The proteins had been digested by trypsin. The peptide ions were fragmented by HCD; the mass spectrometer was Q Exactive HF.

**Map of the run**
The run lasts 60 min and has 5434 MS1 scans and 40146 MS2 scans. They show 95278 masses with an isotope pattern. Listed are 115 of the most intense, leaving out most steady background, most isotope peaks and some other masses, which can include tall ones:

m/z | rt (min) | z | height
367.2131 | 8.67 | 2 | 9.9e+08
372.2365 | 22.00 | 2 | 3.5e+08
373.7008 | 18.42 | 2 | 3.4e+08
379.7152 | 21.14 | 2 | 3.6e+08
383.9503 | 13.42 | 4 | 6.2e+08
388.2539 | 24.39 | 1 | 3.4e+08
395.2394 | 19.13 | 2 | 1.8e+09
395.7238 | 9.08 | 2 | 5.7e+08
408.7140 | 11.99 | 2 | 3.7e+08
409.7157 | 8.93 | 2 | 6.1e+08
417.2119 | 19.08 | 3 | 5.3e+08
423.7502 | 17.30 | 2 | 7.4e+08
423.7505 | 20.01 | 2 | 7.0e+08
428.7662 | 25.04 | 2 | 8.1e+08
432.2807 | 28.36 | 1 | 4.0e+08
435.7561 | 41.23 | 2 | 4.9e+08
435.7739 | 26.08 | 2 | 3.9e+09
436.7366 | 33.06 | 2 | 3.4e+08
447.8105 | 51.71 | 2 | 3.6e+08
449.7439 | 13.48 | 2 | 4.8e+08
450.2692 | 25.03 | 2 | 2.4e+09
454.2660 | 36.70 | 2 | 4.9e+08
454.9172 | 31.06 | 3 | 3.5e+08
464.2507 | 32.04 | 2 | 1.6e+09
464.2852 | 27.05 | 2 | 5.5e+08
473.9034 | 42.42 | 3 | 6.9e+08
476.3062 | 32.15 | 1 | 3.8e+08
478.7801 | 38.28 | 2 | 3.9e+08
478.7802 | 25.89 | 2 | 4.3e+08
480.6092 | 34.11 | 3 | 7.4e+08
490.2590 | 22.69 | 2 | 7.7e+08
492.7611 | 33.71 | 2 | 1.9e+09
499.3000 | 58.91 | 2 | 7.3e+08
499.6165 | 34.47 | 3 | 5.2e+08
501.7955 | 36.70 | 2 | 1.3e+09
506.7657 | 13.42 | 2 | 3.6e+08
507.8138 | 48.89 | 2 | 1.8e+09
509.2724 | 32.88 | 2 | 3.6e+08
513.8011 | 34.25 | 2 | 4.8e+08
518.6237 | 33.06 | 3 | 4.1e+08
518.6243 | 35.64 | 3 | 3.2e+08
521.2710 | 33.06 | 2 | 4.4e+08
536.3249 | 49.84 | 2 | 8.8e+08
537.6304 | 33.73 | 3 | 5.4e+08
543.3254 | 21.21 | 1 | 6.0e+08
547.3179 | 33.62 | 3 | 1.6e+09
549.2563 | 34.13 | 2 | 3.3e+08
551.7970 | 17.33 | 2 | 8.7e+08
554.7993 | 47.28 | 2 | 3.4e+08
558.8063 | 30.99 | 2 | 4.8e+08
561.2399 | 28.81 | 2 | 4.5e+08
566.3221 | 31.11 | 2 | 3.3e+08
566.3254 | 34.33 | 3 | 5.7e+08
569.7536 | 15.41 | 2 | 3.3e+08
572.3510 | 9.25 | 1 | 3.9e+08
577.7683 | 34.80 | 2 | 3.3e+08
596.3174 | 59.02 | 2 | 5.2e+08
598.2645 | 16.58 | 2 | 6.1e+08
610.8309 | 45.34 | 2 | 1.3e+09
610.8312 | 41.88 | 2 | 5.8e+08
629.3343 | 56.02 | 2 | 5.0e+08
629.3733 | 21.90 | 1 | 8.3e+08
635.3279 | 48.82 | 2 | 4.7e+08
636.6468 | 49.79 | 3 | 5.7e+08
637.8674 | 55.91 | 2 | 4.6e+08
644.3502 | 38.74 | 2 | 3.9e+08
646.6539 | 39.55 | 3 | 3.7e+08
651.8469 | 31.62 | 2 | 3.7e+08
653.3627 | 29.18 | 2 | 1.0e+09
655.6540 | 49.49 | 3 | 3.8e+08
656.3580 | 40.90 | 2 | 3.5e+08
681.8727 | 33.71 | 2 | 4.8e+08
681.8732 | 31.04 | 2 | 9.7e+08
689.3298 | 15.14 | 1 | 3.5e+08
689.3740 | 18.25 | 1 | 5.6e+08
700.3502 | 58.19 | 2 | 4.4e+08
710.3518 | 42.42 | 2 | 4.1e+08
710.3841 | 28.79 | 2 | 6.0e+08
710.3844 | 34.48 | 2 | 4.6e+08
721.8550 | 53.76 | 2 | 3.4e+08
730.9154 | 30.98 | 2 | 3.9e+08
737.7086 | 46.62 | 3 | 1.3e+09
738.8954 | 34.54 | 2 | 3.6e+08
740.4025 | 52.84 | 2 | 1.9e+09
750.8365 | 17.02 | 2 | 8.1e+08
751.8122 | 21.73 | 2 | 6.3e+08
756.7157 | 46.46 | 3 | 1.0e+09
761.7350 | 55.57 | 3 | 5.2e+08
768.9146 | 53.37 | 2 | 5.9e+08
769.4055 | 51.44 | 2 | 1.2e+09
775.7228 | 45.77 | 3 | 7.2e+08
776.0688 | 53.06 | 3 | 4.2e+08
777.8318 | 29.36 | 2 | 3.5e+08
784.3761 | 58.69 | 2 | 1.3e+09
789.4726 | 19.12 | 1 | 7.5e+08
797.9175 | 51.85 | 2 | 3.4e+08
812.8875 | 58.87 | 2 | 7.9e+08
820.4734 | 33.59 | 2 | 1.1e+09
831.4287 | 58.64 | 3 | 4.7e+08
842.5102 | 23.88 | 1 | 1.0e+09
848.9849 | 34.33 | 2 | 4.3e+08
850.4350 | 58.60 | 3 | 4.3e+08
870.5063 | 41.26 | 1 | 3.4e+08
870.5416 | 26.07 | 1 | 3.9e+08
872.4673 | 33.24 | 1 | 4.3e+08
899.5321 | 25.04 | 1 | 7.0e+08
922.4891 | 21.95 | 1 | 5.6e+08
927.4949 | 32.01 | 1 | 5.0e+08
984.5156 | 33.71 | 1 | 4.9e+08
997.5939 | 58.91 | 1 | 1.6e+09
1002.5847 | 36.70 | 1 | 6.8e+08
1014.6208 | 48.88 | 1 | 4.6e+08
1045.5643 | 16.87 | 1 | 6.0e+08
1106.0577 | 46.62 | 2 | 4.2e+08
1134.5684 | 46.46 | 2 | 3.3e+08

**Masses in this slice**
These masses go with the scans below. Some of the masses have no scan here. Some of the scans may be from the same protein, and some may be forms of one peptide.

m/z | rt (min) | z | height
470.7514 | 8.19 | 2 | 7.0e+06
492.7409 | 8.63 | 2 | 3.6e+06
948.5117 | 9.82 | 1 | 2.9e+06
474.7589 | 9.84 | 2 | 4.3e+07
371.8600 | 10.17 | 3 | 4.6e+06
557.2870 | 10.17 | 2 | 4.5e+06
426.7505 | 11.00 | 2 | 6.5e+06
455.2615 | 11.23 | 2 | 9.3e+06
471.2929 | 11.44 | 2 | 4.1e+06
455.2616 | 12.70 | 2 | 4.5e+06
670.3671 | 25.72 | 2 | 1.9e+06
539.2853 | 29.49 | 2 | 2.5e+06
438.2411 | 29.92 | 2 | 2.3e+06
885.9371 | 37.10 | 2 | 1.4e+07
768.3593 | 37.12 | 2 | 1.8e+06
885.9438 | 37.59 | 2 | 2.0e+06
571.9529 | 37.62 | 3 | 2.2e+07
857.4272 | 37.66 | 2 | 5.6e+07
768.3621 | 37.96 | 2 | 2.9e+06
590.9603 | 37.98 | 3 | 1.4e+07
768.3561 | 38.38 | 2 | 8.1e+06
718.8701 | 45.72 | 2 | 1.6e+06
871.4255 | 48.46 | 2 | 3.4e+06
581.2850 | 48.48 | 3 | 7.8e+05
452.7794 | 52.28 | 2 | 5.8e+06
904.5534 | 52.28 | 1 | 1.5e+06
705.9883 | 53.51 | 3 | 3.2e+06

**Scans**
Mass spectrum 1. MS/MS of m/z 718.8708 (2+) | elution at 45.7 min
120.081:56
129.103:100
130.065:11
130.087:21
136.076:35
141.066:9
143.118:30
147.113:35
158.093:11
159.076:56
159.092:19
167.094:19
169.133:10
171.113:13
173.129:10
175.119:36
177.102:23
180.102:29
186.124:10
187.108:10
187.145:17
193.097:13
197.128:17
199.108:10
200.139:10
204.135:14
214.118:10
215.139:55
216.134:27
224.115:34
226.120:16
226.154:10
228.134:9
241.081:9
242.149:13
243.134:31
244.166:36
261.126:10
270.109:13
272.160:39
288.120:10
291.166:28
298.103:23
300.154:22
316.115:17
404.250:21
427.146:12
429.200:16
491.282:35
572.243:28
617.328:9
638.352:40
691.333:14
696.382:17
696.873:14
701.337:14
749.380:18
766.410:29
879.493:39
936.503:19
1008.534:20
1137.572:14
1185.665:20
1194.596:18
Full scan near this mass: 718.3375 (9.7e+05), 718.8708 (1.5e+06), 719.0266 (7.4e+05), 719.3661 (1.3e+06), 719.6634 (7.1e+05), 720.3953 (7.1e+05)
Peak annotations: {"imm(F)": 120.081, "y1-H2O": 129.103, "y1-NH3": 130.087, "a1": 143.118, "y1": 147.113, "b1": 171.113, "y2-H2O": 216.134, "a2": 272.160, "y3": 291.166, "b2": 300.154, "y4": 404.250, "b3": 429.200, "y5": 491.282, "y6": 638.352, "y7-NH3": 749.380, "y7": 766.410, "y8": 879.493, "y9": 1008.534, "y10": 1137.572}
Proposed peptide: (+57.02)-LEEELQFSLGSK [60%]; else LEE(+57.02)ELQFSLGSK [15%]; else LE(+57.02)EELQFSLGSK [10%]

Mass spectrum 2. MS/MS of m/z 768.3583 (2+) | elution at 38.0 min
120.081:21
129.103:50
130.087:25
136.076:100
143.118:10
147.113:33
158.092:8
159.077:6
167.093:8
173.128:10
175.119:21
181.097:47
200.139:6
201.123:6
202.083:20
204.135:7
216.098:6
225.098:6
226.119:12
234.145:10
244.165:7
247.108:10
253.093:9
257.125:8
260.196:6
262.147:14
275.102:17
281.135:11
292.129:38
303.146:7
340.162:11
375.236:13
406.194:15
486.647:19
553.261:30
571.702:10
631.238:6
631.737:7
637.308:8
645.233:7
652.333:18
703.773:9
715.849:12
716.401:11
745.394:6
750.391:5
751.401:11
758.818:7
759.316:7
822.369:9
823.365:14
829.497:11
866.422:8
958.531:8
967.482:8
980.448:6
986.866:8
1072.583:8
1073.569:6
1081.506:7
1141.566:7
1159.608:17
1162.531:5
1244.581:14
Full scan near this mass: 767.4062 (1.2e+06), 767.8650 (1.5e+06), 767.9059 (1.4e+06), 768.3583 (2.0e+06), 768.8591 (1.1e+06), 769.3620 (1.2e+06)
Peak annotations: {"imm(F)": 120.081, "y1-H2O": 129.103, "y1-NH3": 130.087, "imm(Y)": 136.076, "y1": 147.113, "y2": 234.145, "b2-NH3": 275.102, "b2": 292.129, "y3": 406.194, "y4": 553.261, "y5": 652.333, "y6": 751.401, "y7": 866.422, "y8": 967.482, "y9": 1081.506, "y10": 1244.581}
Proposed peptide: YQYNTDVVFD(+57.02)SK [90%]

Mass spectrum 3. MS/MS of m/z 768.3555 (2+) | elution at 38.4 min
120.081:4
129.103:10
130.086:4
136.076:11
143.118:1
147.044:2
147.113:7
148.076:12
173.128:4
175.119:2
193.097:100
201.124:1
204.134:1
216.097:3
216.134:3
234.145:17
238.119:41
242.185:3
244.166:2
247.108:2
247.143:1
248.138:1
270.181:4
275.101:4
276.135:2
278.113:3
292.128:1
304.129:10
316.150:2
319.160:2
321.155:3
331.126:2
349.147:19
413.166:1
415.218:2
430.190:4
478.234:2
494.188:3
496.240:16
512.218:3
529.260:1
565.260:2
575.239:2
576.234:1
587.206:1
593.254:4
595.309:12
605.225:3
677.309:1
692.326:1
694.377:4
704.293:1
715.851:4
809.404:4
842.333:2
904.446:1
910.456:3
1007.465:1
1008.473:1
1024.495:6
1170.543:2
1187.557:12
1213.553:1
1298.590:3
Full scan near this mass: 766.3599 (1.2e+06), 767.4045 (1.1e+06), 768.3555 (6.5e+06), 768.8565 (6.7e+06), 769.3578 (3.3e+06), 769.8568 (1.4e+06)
Peak annotations: {"imm(F)": 120.081, "y1-H2O": 129.103, "y1-NH3": 130.086, "imm(Y)": 136.076, "y1": 147.113, "a1": 193.097, "NT internal": 216.097, "y2-H2O": 216.134, "y2": 234.145, "VF internal": 247.143, "YN internal": 278.113, "QY internal": 292.128, "TDV internal": 316.150, "a2": 321.155, "NTD internal": 331.126, "b2": 349.147, "TDVV internal": 415.218, "NTDV internal": 430.190, "y4-H2O": 478.234, "YNTD internal": 494.188, "y4": 496.240, "b3": 512.218, "y5": 595.309, "y6": 694.377, "y7": 809.404, "b6": 842.333, "y8": 910.456, "y9-NH3": 1007.465, "y9-NH3+i": 1008.473, "y9": 1024.495, "y11-NH3": 1298.590}
Proposed peptide: (+57.02)-YQYNTDVVFDSK [75%]

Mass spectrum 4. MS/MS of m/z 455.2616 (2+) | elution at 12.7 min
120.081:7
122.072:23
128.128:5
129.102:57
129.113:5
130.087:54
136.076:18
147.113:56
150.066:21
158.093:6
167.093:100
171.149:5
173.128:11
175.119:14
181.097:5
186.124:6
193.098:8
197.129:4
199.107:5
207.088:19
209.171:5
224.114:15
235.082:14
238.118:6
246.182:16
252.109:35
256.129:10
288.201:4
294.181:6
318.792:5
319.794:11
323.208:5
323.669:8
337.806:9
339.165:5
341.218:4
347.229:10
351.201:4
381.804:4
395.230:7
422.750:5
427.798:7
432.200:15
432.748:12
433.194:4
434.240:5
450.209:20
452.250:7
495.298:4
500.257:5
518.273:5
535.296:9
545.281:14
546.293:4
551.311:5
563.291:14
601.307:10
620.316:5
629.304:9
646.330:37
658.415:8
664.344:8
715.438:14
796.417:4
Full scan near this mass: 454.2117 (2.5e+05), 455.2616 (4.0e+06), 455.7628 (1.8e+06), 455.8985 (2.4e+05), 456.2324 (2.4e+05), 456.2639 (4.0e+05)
Peak annotations: {"y1-H2O": 129.102, "y1-NH3": 130.087, "y1": 147.113, "a1": 167.093, "PT-H2O internal": 181.097, "PT internal": 199.107, "a2": 224.114, "GPT-H2O internal": 238.118, "y2": 246.182, "b2": 252.109, "GPT internal": 256.129, "b6-H2O²⁺": 323.669, "y3": 347.229, "b4-H2O": 432.200, "b4": 450.209, "a5": 535.296, "b5-H2O": 545.281, "b5": 563.291, "b6-H2O": 646.330, "y6": 658.415, "b6": 664.344, "y7": 715.438}
Proposed peptide: (+57.02)-HGPTITVK [45%]; else H(+57.02)GPTITVK [45%]

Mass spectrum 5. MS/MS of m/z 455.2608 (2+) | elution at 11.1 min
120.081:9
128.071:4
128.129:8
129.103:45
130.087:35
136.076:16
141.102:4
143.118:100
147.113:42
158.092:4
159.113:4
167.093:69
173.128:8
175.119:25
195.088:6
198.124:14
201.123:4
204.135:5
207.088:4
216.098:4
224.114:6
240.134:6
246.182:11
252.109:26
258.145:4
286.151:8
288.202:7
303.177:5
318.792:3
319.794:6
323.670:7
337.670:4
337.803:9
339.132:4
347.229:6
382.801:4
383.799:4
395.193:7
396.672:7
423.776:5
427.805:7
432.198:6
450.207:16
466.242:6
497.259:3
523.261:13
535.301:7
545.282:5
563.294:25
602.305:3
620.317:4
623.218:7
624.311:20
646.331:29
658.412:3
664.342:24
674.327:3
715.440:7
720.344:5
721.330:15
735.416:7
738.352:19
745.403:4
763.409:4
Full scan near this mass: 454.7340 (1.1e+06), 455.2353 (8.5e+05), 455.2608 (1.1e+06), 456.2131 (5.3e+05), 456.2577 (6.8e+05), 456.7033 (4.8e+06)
Peak annotations: {"y1-H2O": 129.103, "y1-NH3": 130.087, "y1": 147.113, "a1": 167.093, "TV-CO internal": 173.128, "TV internal": 201.123, "a2": 224.114, "y2": 246.182, "b2": 252.109, "b6-H2O²⁺": 323.670, "y3": 347.229, "b4-H2O": 432.198, "b4": 450.207, "a5": 535.301, "b5-H2O": 545.282, "b5": 563.294, "b6-H2O": 646.331, "y6": 658.412, "b6": 664.342, "y7": 715.440, "a7": 735.416, "b7-H2O": 745.403, "b7": 763.409}
Proposed peptide: H(+57.02)GPTITVK [55%]; else (+57.02)-HGPTITVK [30%]

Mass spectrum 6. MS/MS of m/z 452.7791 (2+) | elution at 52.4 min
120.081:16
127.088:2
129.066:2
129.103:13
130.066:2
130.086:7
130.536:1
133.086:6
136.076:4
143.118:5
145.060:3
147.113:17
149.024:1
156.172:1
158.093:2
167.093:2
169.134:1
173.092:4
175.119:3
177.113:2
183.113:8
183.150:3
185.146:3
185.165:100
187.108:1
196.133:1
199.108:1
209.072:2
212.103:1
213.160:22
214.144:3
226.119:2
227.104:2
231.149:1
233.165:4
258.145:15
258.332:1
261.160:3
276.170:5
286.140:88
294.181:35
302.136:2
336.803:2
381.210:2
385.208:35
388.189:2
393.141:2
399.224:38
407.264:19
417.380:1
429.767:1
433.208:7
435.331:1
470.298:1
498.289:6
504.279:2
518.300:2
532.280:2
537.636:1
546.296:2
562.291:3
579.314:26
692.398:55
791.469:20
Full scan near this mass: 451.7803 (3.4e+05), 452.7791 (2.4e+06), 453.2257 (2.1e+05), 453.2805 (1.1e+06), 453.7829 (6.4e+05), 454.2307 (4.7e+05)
Peak annotations: {"imm(F)": 120.081, "y1-H2O": 129.103, "y1-NH3": 130.086, "y1": 147.113, "a2": 185.165, "b2": 213.160, "LF-CO internal": 233.165, "ID(+57.02)-CO internal": 258.145, "LF internal": 261.160, "y2-H2O": 276.170, "ID(+57.02) internal": 286.140, "y2": 294.181, "VID(+57.02) internal": 385.208, "ID(+57.02)L internal": 399.224, "y3": 407.264, "D(+57.02)LF internal": 433.208, "a4": 470.298, "b4": 498.289, "ID(+57.02)LF internal": 546.296, "y4-NH3": 562.291, "y4": 579.314, "y5": 692.398, "y6": 791.469}
Proposed peptide: IVID(+57.02)LFK [90%]

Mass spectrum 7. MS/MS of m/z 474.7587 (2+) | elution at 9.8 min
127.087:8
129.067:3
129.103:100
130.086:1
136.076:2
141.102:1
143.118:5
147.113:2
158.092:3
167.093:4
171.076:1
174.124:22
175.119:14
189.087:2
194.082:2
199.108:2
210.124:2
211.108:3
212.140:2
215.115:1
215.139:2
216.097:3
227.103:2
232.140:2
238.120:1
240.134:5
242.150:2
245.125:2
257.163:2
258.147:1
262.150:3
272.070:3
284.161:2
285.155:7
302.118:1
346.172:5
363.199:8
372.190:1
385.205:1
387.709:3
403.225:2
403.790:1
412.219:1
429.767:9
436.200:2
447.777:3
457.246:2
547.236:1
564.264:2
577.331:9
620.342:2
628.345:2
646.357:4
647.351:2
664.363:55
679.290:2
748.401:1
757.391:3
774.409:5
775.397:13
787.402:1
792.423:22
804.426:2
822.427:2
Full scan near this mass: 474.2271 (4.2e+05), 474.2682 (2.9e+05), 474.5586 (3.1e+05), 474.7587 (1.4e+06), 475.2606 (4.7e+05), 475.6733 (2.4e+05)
Peak annotations: {"a1": 129.103, "y1-NH3": 158.092, "ST-H2O internal": 171.076, "y1": 175.119, "ST internal": 189.087, "TI internal": 215.139, "QS internal": 216.097, "y2-NH3": 245.125, "a2": 257.163, "y2": 262.150, "b2": 285.155, "y3-NH3": 346.172, "y3": 363.199, "b3": 372.190, "y7-H2O²⁺": 387.709, "y5": 577.331, "y6-H2O": 646.357, "y6": 664.363, "y7-NH3": 775.397, "y7": 792.423}
Proposed peptide: (+57.02)-VQSTITSR [90%]

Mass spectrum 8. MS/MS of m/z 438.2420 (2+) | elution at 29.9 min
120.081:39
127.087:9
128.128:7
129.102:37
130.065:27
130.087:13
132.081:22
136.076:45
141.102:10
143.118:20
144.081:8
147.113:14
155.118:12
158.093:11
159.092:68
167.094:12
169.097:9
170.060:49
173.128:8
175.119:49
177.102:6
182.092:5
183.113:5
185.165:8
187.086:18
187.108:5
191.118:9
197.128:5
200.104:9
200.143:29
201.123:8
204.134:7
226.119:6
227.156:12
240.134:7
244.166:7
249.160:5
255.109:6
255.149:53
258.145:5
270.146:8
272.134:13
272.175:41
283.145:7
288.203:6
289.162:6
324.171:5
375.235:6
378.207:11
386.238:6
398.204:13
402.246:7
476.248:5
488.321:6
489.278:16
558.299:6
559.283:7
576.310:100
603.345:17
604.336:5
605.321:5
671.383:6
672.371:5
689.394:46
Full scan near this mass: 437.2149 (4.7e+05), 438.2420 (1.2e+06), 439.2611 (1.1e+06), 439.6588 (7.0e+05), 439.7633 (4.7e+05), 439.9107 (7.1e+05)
Peak annotations: {"y1-NH3": 158.093, "imm(W)": 159.092, "y1": 175.119, "y2-NH3": 272.134, "a2": 272.175, "y2": 289.162, "y3": 402.246, "y4": 489.278, "y5-H2O": 558.299, "y5-NH3": 559.283, "y5": 576.310, "y6-H2O": 671.383, "y6-NH3": 672.371, "y6": 689.394}
Proposed peptide: WLSSLNR [99%]

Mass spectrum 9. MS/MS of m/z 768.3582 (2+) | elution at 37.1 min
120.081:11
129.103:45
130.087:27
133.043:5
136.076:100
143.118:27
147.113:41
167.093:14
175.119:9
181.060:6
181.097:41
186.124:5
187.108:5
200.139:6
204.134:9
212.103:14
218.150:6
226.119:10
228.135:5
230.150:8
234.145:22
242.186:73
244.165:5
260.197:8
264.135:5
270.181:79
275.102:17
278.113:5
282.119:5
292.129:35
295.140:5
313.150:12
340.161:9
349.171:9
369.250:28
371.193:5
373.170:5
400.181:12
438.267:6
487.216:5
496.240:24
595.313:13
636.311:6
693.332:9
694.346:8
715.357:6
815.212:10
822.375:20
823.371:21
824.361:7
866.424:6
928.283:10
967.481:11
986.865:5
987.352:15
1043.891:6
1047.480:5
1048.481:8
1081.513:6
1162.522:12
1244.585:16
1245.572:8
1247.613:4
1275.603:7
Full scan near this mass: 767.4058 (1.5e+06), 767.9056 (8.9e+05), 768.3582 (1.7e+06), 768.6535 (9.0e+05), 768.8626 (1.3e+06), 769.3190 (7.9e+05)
Same precursor as scan 2. A modification may sit on another residue here, which would move the fragments between the two sites. Recurring here: scan 2's b2, y1, y2, y7, y8, y9 and y10.
Peak annotations: {"imm(F)": 120.081, "y1-H2O": 129.103, "y1-NH3": 130.087, "imm(Y)": 136.076, "y1": 147.113, "y2": 234.145, "a2": 264.135, "b2-NH3": 275.102, "b2": 292.129, "y3": 349.171, "D(+57.02)VV internal": 371.193, "TD(+57.02)V internal": 373.170, "NTD(+57.02)V internal": 487.216, "y4": 496.240, "y5": 595.313, "y7": 866.424, "y8": 967.481, "y9": 1081.513, "y10": 1244.585}
Proposed peptide: YQYNTD(+57.02)VVFDSK [75%]

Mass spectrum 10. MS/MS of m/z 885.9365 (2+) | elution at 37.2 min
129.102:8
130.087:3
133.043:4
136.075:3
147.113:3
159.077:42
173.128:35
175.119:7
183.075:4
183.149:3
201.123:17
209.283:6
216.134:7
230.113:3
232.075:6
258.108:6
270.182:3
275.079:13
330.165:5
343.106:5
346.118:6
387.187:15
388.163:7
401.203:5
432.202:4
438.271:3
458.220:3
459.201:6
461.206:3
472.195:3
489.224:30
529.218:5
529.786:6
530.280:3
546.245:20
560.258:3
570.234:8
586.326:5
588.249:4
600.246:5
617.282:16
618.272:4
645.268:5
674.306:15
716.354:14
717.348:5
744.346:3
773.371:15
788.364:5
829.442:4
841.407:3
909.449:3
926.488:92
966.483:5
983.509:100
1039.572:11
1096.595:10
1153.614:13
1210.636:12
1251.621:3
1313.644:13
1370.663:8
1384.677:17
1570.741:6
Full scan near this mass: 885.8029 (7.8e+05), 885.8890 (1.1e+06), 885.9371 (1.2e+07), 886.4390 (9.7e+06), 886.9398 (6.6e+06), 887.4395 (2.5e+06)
Peak annotations: {"imm(C(cam))": 133.043, "a2": 173.128, "y1": 175.119, "b2": 201.123, "E(+57.02)A-CO internal": 230.113, "AC(+57.02) internal": 232.075, "E(+57.02)A internal": 258.108, "C(+57.02)N internal": 275.079, "AC(+57.02)N internal": 346.118, "b3": 387.187, "C(+57.02)NL internal": 388.163, "y3": 432.202, "NLPI internal": 438.271, "b4": 458.220, "AC(+57.02)NL internal": 459.201, "y4-NH3": 472.195, "y4": 489.224, "b5-H2O": 600.246, "y5": 617.282, "y6": 716.354, "y7": 829.442, "y8": 926.488, "y9": 1039.572, "y10": 1153.614, "y11": 1313.644, "y12": 1384.677, "y13": 1570.741}
Proposed peptide: TVE(+57.02)AC(+57.02)NLPIVQGPC(+57.02)R [70%]

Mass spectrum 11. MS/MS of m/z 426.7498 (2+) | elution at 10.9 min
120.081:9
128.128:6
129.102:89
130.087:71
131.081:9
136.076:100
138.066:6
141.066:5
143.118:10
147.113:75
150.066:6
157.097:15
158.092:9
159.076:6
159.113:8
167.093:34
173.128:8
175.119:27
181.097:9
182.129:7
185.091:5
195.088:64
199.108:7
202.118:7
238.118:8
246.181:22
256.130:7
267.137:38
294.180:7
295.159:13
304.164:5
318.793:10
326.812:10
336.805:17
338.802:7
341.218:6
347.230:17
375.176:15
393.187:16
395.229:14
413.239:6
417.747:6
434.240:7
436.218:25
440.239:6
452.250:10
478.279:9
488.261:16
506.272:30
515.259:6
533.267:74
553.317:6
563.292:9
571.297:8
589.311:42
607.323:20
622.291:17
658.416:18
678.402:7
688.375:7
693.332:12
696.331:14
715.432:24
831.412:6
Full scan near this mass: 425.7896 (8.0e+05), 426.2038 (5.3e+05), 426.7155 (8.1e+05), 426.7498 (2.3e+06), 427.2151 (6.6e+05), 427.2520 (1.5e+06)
Peak annotations: {"y1-H2O": 129.102, "y1-NH3": 130.087, "y1": 147.113, "a2": 167.093, "PT-H2O internal": 181.097, "b2": 195.088, "PT internal": 199.108, "GPT-H2O internal": 238.118, "y2": 246.181, "GPT internal": 256.130, "b6-H2O²⁺": 295.159, "b6²⁺": 304.164, "y3": 347.230, "b4-H2O": 375.176, "b4": 393.187, "PTIT internal": 413.239, "precursor-H2O²⁺": 417.747, "a5": 478.279, "b5-H2O": 488.261, "b5": 506.272, "b6-H2O": 589.311, "b6": 607.323, "y6": 658.416, "b7-H2O": 688.375, "y7": 715.432}
Proposed peptide: HGPTITVK [99%]

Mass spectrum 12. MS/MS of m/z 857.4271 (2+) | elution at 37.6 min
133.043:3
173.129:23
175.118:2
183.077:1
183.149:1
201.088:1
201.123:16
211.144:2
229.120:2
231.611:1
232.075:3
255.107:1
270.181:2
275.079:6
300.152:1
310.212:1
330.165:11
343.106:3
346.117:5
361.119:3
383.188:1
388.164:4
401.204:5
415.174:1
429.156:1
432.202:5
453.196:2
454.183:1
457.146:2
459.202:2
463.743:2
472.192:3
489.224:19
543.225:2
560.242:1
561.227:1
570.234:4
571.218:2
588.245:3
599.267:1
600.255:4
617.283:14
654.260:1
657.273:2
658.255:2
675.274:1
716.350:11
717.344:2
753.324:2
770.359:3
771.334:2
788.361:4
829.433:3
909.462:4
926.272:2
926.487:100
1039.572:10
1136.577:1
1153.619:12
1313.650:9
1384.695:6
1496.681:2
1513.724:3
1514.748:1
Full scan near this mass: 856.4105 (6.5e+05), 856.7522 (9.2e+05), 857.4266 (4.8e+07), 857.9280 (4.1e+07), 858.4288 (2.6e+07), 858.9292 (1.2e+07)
Peak annotations: {"imm(C(cam))": 133.043, "a2": 173.129, "y1": 175.118, "EA-H2O internal": 183.077, "LP-CO internal": 183.149, "EA internal": 201.088, "b2": 201.123, "LP internal": 211.144, "VE internal": 229.120, "AC(+57.02) internal": 232.075, "C(+57.02)N internal": 275.079, "VEA internal": 300.152, "PIV internal": 310.212, "b3": 330.165, "EAC(+57.02)-H2O internal": 343.106, "AC(+57.02)N internal": 346.117, "EAC(+57.02) internal": 361.119, "b4-H2O": 383.188, "C(+57.02)NL internal": 388.164, "b4": 401.204, "y3-NH3": 415.174, "y3": 432.202, "AC(+57.02)NL internal": 459.202, "y8²⁺": 463.743, "y4-NH3": 472.192, "y4": 489.224, "b5-H2O": 543.225, "y5-NH3": 600.255, "y5": 617.283, "b6-NH3": 658.255, "b6": 675.274, "y6": 716.350, "b7-NH3": 771.334, "b7": 788.361, "y7": 829.433, "y8-NH3": 909.462, "y8": 926.487, "y9": 1039.572, "y10": 1153.619, "y11": 1313.650, "y13": 1513.724}
Proposed peptide: TVEAC(+57.02)NLPIVQGPC(+57.02)R [99%]

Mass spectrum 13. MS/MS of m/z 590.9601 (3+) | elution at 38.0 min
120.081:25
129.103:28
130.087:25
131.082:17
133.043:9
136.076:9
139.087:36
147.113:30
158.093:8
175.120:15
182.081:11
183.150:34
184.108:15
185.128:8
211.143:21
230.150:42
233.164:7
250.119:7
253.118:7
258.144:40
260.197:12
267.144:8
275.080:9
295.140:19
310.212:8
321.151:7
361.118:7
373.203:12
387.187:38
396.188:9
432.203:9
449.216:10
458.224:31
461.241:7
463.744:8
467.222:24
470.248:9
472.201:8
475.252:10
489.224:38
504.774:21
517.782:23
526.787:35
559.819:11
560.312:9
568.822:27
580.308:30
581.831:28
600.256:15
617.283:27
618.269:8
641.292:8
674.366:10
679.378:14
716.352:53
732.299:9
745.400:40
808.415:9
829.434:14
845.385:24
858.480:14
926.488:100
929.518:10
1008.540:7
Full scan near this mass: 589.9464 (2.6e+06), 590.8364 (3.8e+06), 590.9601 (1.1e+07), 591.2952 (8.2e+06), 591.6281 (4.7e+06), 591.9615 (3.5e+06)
Against scan 12, the neutral mass is about 57.02 Da heavier. The peaks in common include scan 12's y1, y3, y4, y5, y6, y7, y8 and y8²⁺. Moved by the same mass: that scan's b2 to 258.144, b3 to 387.187, b4 to 458.224, b6 to 732.299, b7 to 845.385.
Peak annotations: {"a1": 131.082, "imm(C(cam))": 133.043, "y1-NH3": 158.093, "y1": 175.120, "LP-CO internal": 183.150, "LP internal": 211.143, "a2": 230.150, "b2": 258.144, "C(+57.02)N internal": 275.080, "PIV internal": 310.212, "EAC(+57.02) internal": 361.118, "b3": 387.187, "y3": 432.203, "b4": 458.224, "y8²⁺": 463.744, "y4-NH3": 472.201, "y4": 489.224, "y5": 617.283, "y6": 716.352, "b6": 732.299, "y7": 829.434, "b7": 845.385, "y8": 926.488}
Proposed peptide: (+57.02)-TVEAC(+57.02)NLPIVQGPC(+57.02)R [65%]

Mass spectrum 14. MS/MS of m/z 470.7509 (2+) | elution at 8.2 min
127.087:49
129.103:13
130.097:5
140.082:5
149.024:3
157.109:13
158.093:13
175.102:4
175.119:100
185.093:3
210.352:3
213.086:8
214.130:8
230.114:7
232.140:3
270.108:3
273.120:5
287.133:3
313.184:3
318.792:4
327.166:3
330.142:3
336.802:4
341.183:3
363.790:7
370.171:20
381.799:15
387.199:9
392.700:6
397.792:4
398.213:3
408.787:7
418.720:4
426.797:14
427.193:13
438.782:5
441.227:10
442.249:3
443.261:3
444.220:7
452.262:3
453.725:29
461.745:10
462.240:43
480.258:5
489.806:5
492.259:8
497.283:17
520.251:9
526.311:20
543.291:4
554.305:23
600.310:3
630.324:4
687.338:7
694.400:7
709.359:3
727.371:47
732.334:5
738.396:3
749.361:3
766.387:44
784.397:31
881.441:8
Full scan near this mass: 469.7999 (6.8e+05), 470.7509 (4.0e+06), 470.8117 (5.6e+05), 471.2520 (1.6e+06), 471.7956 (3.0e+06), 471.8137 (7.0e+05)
Peak annotations: {"y1-H2O": 157.109, "y1-NH3": 158.093, "y1": 175.119, "PS internal": 185.093, "PD(+57.02) internal": 270.108, "y2-NH3": 330.142, "PSGV internal": 341.183, "y7²⁺": 392.700, "b4": 398.213, "y3-NH3": 427.193, "y3": 444.220, "precursor-H2O²⁺": 461.745, "precursor-NH3²⁺": 462.240, "b5-NH3": 480.258, "b5": 497.283, "y4": 543.291, "y5": 600.310, "y6": 687.338, "b7-NH3": 749.361, "b7": 766.387, "y7": 784.397}
Proposed peptide: RPSGVPD(+57.02)R [70%]

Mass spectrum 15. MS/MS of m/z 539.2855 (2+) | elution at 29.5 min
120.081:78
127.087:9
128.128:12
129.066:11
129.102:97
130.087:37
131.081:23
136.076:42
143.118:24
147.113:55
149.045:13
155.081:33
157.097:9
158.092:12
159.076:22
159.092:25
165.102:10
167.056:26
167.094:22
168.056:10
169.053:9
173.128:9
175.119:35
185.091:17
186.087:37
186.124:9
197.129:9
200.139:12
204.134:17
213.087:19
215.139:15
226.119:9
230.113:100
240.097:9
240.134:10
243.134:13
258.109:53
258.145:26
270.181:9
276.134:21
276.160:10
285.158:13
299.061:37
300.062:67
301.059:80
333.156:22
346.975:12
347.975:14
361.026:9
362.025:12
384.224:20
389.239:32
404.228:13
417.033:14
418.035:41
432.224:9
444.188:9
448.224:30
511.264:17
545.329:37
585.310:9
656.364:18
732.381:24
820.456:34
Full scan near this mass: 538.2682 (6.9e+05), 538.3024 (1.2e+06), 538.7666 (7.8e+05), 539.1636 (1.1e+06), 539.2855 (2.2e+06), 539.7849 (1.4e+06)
Peak annotations: {"imm(F)": 120.081, "b1": 129.066, "y1-H2O": 129.102, "y1-NH3": 130.087, "y1": 147.113, "a2": 230.113, "b2-H2O": 240.097, "b2": 258.109, "y2-H2O": 258.145, "GVL internal": 270.181, "QGV internal": 285.158, "FQG internal": 333.156, "y3": 389.239, "FQGV internal": 432.224, "y5": 545.329, "y6-NH3": 656.364, "y7": 820.456}
Proposed peptide: (+57.02)-AEFQGVLEK [55%]; else AE(+57.02)FQGVLEK [35%]

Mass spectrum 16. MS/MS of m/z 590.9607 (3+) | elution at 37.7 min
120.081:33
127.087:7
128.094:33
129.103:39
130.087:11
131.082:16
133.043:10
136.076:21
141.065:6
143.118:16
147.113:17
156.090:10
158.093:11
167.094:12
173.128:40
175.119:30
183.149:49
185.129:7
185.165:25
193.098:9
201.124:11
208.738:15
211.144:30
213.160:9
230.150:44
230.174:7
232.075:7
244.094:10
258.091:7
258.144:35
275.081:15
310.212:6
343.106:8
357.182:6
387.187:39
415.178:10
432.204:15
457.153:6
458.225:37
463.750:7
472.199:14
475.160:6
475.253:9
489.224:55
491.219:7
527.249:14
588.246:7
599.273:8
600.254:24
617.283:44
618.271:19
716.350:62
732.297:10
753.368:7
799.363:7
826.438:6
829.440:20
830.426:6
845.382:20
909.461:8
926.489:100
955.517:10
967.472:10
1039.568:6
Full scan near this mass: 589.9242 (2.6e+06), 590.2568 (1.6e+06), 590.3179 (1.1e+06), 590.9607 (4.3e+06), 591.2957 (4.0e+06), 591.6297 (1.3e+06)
Against scan 12, this peptide measures about 57.02 Da heavier. The peaks in common include scan 12's y3, y4, y5, y6, y7, y8, y8²⁺ and y9. Shifted by that mass: scan 12's b2 to 258.144, b3 to 387.187, b4 to 458.225, b6 to 732.297, b7 to 845.382.
Peak annotations: {"a1": 131.082, "imm(C(cam))": 133.043, "y1-NH3": 158.093, "y1": 175.119, "LP-CO internal": 183.149, "IV-CO internal": 185.165, "LP internal": 211.144, "IV internal": 213.160, "a2": 230.150, "AC(+57.02) internal": 232.075, "PC(+57.02) internal": 258.091, "b2": 258.144, "C(+57.02)N internal": 275.081, "PIV internal": 310.212, "b3": 387.187, "y3-NH3": 415.178, "y3": 432.204, "b4": 458.225, "y8²⁺": 463.750, "y4-NH3": 472.199, "EAC(+57.02)N internal": 475.160, "y4": 489.224, "y5": 617.283, "y6": 716.350, "b6": 732.297, "y7": 829.440, "b7": 845.382, "y8-NH3": 909.461, "y8": 926.489, "y9": 1039.568}
Proposed peptide: (+57.02)-TVEAC(+57.02)NLPIVQGPC(+57.02)R [70%]

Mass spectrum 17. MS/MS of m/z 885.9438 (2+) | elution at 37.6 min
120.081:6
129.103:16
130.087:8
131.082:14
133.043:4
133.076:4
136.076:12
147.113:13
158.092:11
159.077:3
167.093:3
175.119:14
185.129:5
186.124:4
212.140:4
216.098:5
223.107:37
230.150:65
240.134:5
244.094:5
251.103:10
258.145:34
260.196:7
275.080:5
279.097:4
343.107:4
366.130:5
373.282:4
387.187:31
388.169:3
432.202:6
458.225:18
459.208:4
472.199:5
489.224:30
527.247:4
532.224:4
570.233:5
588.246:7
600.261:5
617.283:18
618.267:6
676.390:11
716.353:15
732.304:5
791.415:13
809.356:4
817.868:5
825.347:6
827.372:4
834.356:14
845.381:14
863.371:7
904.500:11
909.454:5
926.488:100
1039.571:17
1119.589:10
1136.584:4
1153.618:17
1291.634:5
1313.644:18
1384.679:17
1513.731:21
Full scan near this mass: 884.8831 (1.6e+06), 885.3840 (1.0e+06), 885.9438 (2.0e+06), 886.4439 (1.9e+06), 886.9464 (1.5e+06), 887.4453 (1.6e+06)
Compared with scan 12, this peptide measures about 57.03 Da heavier. The peaks in common include that scan's y4, y5, y6, y8, y9, y10, y11 and y13. Shifted by that mass: that scan's b6 to 732.304, b7 to 845.381.
Peak annotations: {"a1": 131.082, "imm(C(cam))": 133.043, "y1-NH3": 158.092, "b1": 159.077, "y1": 175.119, "a2": 230.150, "b2-H2O": 240.134, "b2": 258.145, "C(+57.02)N internal": 275.080, "b3": 387.187, "y3": 432.202, "b4": 458.225, "y4-NH3": 472.199, "y4": 489.224, "y5-NH3": 600.261, "y5": 617.283, "y6": 716.353, "b6": 732.304, "b7-H2O": 827.372, "b7": 845.381, "y8-NH3": 909.454, "y8": 926.488, "y9": 1039.571, "b10-H2O": 1136.584, "y10": 1153.618, "y11": 1313.644, "y12": 1384.679, "y13": 1513.731}
Proposed peptide: (+57.02)-TVEAC(+57.02)NLPIVQGPC(+57.02)R [85%]

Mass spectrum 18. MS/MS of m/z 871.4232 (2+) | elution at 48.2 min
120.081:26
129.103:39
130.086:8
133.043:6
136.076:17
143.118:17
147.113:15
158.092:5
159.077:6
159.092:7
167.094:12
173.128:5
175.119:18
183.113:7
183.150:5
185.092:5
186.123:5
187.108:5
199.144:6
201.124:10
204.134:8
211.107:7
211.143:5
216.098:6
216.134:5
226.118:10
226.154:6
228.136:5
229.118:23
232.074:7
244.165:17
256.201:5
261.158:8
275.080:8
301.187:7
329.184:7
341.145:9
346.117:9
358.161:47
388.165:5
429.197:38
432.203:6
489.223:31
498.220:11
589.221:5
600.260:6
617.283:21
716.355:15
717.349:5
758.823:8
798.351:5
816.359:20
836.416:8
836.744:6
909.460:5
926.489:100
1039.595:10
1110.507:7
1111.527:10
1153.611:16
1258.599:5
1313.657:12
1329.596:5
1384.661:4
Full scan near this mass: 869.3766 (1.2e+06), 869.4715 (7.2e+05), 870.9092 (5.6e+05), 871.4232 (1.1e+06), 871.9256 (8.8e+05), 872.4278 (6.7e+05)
Against scan 12, this peptide measures about 27.99 Da heavier. Shared peaks include that scan's y1, y3, y4, y5, y6, y8, y10 and y11. Moved by the same mass: that scan's b2 to 229.118, b3 to 358.161, b4 to 429.197, b7 to 816.359.
Peak annotations: {"imm(C(cam))": 133.043, "y1-NH3": 158.092, "y1": 175.119, "LP-CO internal": 183.150, "a2": 201.124, "b2-H2O": 211.107, "LP internal": 211.143, "NL internal": 228.136, "b2": 229.118, "AC(+57.02) internal": 232.074, "C(+57.02)N internal": 275.080, "AC(+57.02)N internal": 346.117, "b3": 358.161, "C(+57.02)NL internal": 388.165, "b4": 429.197, "y3": 432.203, "y4": 489.223, "b5": 589.221, "y5-NH3": 600.260, "y5": 617.283, "y6": 716.355, "b7-H2O": 798.351, "b7": 816.359, "y8-NH3": 909.460, "y8": 926.489, "y10": 1153.611, "y11": 1313.657}
Proposed peptide: (+27.99)-TVEAC(+57.02)NLPIVQGPC(+57.02)R [90%]

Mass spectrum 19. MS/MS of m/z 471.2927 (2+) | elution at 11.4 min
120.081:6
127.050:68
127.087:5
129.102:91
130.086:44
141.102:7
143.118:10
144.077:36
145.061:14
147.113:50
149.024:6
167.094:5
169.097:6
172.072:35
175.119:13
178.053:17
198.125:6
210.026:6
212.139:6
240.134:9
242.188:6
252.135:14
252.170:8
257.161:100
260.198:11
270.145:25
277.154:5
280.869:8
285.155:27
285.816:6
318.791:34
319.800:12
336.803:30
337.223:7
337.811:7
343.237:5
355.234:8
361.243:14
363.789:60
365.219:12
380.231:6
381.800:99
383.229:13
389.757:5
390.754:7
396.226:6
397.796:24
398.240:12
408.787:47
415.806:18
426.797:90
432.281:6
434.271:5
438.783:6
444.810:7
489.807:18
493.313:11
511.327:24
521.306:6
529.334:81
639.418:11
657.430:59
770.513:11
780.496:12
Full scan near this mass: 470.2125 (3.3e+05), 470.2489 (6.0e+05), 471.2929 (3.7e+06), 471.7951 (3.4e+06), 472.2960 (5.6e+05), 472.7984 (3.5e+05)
Peak annotations: {"y1-H2O": 129.102, "y1-NH3": 130.086, "a1": 144.077, "y1": 147.113, "b1": 172.072, "y2-H2O": 242.188, "PAT-H2O internal": 252.135, "a2": 257.161, "y2": 260.198, "PAT internal": 270.145, "b2": 285.155, "y3-H2O": 343.237, "y3": 361.243, "PATI internal": 383.229, "b3-NH3": 396.226, "b7²⁺": 398.240, "y4": 432.281, "y5-H2O": 511.327, "y5": 529.334, "y6-H2O": 639.418, "y6": 657.430, "y7": 770.513}
Proposed peptide: (+57.02)-NLKPATIK [90%]

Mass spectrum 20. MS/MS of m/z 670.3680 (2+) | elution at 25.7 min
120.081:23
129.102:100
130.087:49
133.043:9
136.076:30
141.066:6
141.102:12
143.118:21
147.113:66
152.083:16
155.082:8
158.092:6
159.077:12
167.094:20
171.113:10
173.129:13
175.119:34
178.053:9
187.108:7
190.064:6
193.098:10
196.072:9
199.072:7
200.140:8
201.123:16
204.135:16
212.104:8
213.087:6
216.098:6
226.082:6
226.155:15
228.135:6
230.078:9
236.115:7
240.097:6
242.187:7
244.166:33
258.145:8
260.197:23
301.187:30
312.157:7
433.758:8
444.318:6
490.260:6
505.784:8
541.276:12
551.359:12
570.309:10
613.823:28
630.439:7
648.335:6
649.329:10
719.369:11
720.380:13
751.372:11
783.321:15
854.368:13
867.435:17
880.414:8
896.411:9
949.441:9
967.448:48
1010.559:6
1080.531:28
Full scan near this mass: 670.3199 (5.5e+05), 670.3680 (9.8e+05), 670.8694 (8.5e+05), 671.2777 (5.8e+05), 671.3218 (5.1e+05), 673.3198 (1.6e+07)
Peak annotations: {"y1-H2O": 129.102, "y1-NH3": 130.087, "y1": 147.113, "a2": 173.129, "b2": 201.123, "y2-H2O": 242.187, "y2": 260.197, "b3-H2O": 312.157, "y7²⁺": 433.758, "y4": 444.318, "y9²⁺": 505.784, "y10²⁺": 570.309, "y11²⁺": 613.823, "b7": 783.321, "b8": 896.411, "b9-H2O": 949.441, "b9": 967.448, "y9": 1010.559, "b10": 1080.531}
Proposed peptide: ISEGSH(+57.02)DIALIK [45%]; else ISEGSHD(+57.02)IALIK [30%]

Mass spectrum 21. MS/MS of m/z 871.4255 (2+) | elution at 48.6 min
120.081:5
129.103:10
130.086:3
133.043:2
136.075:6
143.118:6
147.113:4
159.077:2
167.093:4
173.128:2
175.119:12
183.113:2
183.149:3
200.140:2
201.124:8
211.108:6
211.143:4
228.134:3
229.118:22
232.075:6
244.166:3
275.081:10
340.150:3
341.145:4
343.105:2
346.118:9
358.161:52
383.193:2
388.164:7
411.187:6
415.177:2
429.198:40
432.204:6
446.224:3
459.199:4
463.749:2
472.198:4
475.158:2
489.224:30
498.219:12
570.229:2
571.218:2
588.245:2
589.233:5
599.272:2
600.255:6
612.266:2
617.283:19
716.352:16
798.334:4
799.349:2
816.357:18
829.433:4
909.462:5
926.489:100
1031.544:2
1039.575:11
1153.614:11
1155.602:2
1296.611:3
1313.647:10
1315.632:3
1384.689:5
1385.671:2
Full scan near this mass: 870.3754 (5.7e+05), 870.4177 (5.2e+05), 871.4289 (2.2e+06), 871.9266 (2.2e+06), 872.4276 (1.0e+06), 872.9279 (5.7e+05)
Same precursor as scan 18 and at about the same time. The peaks in common include that scan's y1, y3, y4, y5, y6, y8, y10 and y11.
Peak annotations: {"imm(C(cam))": 133.043, "y1": 175.119, "LP-CO internal": 183.149, "NL-CO internal": 200.140, "a2": 201.124, "b2-H2O": 211.108, "LP internal": 211.143, "NL internal": 228.134, "b2": 229.118, "AC(+57.02) internal": 232.075, "C(+57.02)N internal": 275.081, "b3-H2O": 340.150, "AC(+57.02)N internal": 346.118, "b3": 358.161, "C(+57.02)NL internal": 388.164, "b4-H2O": 411.187, "y3-NH3": 415.177, "b4": 429.198, "y3": 432.204, "y8²⁺": 463.749, "y4-NH3": 472.198, "EAC(+57.02)N internal": 475.158, "y4": 489.224, "b5-H2O": 571.218, "b5": 589.233, "y5-NH3": 600.255, "y5": 617.283, "y6": 716.352, "b7": 816.357, "y7": 829.433, "y8-NH3": 909.462, "y8": 926.489, "y9": 1039.575, "y10": 1153.614, "y11-NH3": 1296.611, "y11": 1313.647, "y12": 1384.689}
Proposed peptide: (+27.99)-TVEAC(+57.02)NLPIVQGPC(+57.02)R [90%]

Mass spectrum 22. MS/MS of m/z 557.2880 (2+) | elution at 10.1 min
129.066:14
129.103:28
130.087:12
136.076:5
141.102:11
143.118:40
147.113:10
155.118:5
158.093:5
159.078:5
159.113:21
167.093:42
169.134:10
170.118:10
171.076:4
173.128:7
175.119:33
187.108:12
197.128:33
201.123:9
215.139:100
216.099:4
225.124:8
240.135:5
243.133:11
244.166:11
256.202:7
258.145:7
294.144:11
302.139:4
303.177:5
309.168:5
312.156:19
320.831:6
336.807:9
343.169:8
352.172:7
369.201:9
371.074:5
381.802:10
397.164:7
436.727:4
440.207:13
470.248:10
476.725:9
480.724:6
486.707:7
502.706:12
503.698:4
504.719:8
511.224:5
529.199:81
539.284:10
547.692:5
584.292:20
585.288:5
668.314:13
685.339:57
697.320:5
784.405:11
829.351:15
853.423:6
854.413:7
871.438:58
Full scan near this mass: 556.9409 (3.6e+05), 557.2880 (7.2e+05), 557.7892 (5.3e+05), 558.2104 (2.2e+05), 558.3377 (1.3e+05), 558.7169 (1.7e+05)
Peak annotations: {"y1-NH3": 158.093, "SV-CO internal": 159.113, "IS-CO internal": 173.128, "y1": 175.119, "SV internal": 187.108, "IS internal": 201.123, "a2": 215.139, "TN internal": 216.099, "b2-H2O": 225.124, "b2": 243.133, "b3-H2O": 312.156, "y5²⁺": 343.169, "y2-NH3": 352.172, "y2": 369.201, "y3": 470.248, "TNTH(+57.02) internal": 511.224, "y4": 584.292, "y5-NH3": 668.314, "y5": 685.339, "y6": 784.405, "y7-H2O": 853.423, "y7-NH3": 854.413, "y7": 871.438}
Proposed peptide: EISVTNTH(+57.02)R [90%]

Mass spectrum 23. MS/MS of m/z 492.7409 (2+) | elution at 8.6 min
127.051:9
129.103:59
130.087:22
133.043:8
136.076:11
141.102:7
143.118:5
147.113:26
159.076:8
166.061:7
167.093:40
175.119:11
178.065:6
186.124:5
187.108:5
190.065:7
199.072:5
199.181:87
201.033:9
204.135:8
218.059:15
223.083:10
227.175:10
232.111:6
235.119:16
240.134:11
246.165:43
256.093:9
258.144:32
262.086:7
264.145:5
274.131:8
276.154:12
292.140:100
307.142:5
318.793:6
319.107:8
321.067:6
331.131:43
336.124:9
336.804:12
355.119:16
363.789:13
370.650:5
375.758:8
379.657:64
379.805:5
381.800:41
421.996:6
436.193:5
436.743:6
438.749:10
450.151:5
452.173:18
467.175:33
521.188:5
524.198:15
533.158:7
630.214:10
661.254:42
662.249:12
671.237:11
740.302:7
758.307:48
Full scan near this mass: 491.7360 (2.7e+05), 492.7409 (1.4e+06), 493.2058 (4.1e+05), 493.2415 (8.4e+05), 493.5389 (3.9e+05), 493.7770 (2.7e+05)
Peak annotations: {"y1-H2O": 129.103, "y1-NH3": 130.087, "imm(C(cam))": 133.043, "y1": 147.113, "a2": 199.181, "b2": 227.175, "y2": 307.142, "y4²⁺": 331.131, "y5²⁺": 379.657, "y3-NH3": 450.151, "PH(+57.02)C(+57.02) internal": 452.173, "y3": 467.175, "y4": 661.254, "y5": 758.307}
Proposed peptide: IIPH(+57.02)C(+57.02)C(+57.02)K [90%]

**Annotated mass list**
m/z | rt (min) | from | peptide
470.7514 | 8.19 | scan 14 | RPSGVPD(+57.02)R (uncertain)
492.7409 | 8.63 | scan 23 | IIPH(+57.02)C(+57.02)C(+57.02)K
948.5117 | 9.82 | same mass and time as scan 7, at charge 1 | (+57.02)-VQSTITSR
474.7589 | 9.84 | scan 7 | (+57.02)-VQSTITSR
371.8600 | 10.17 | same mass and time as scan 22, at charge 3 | EISVTNTH(+57.02)R
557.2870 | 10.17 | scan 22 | EISVTNTH(+57.02)R
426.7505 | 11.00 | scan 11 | HGPTITVK
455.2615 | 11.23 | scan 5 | H(+57.02)GPTITVK (site uncertain)
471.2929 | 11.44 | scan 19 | (+57.02)-NLKPATIK
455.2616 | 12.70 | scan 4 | (+57.02)-HGPTITVK (site uncertain)
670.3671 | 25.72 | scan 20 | ISEGSH(+57.02)DIALIK (only a guess)
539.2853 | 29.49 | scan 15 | (+57.02)-AEFQGVLEK (site uncertain)
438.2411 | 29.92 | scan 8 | WLSSLNR
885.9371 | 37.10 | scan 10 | TVE(+57.02)AC(+57.02)NLPIVQGPC(+57.02)R (uncertain)
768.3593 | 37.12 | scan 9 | YQYNTD(+57.02)VVFDSK (uncertain)
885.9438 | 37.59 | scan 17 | (+57.02)-TVEAC(+57.02)NLPIVQGPC(+57.02)R
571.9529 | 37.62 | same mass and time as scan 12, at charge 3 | TVEAC(+57.02)NLPIVQGPC(+57.02)R
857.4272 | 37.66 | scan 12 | TVEAC(+57.02)NLPIVQGPC(+57.02)R
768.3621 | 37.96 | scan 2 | YQYNTDVVFD(+57.02)SK
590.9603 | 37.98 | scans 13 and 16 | (+57.02)-TVEAC(+57.02)NLPIVQGPC(+57.02)R (uncertain)
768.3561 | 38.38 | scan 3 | (+57.02)-YQYNTDVVFDSK (uncertain)
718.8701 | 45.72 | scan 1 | (+57.02)-LEEELQFSLGSK (site uncertain)
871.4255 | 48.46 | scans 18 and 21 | (+27.99)-TVEAC(+57.02)NLPIVQGPC(+57.02)R
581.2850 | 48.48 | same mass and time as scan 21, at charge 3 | (+27.99)-TVEAC(+57.02)NLPIVQGPC(+57.02)R
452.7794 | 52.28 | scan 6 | IVID(+57.02)LFK
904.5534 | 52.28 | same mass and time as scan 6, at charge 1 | IVID(+57.02)LFK
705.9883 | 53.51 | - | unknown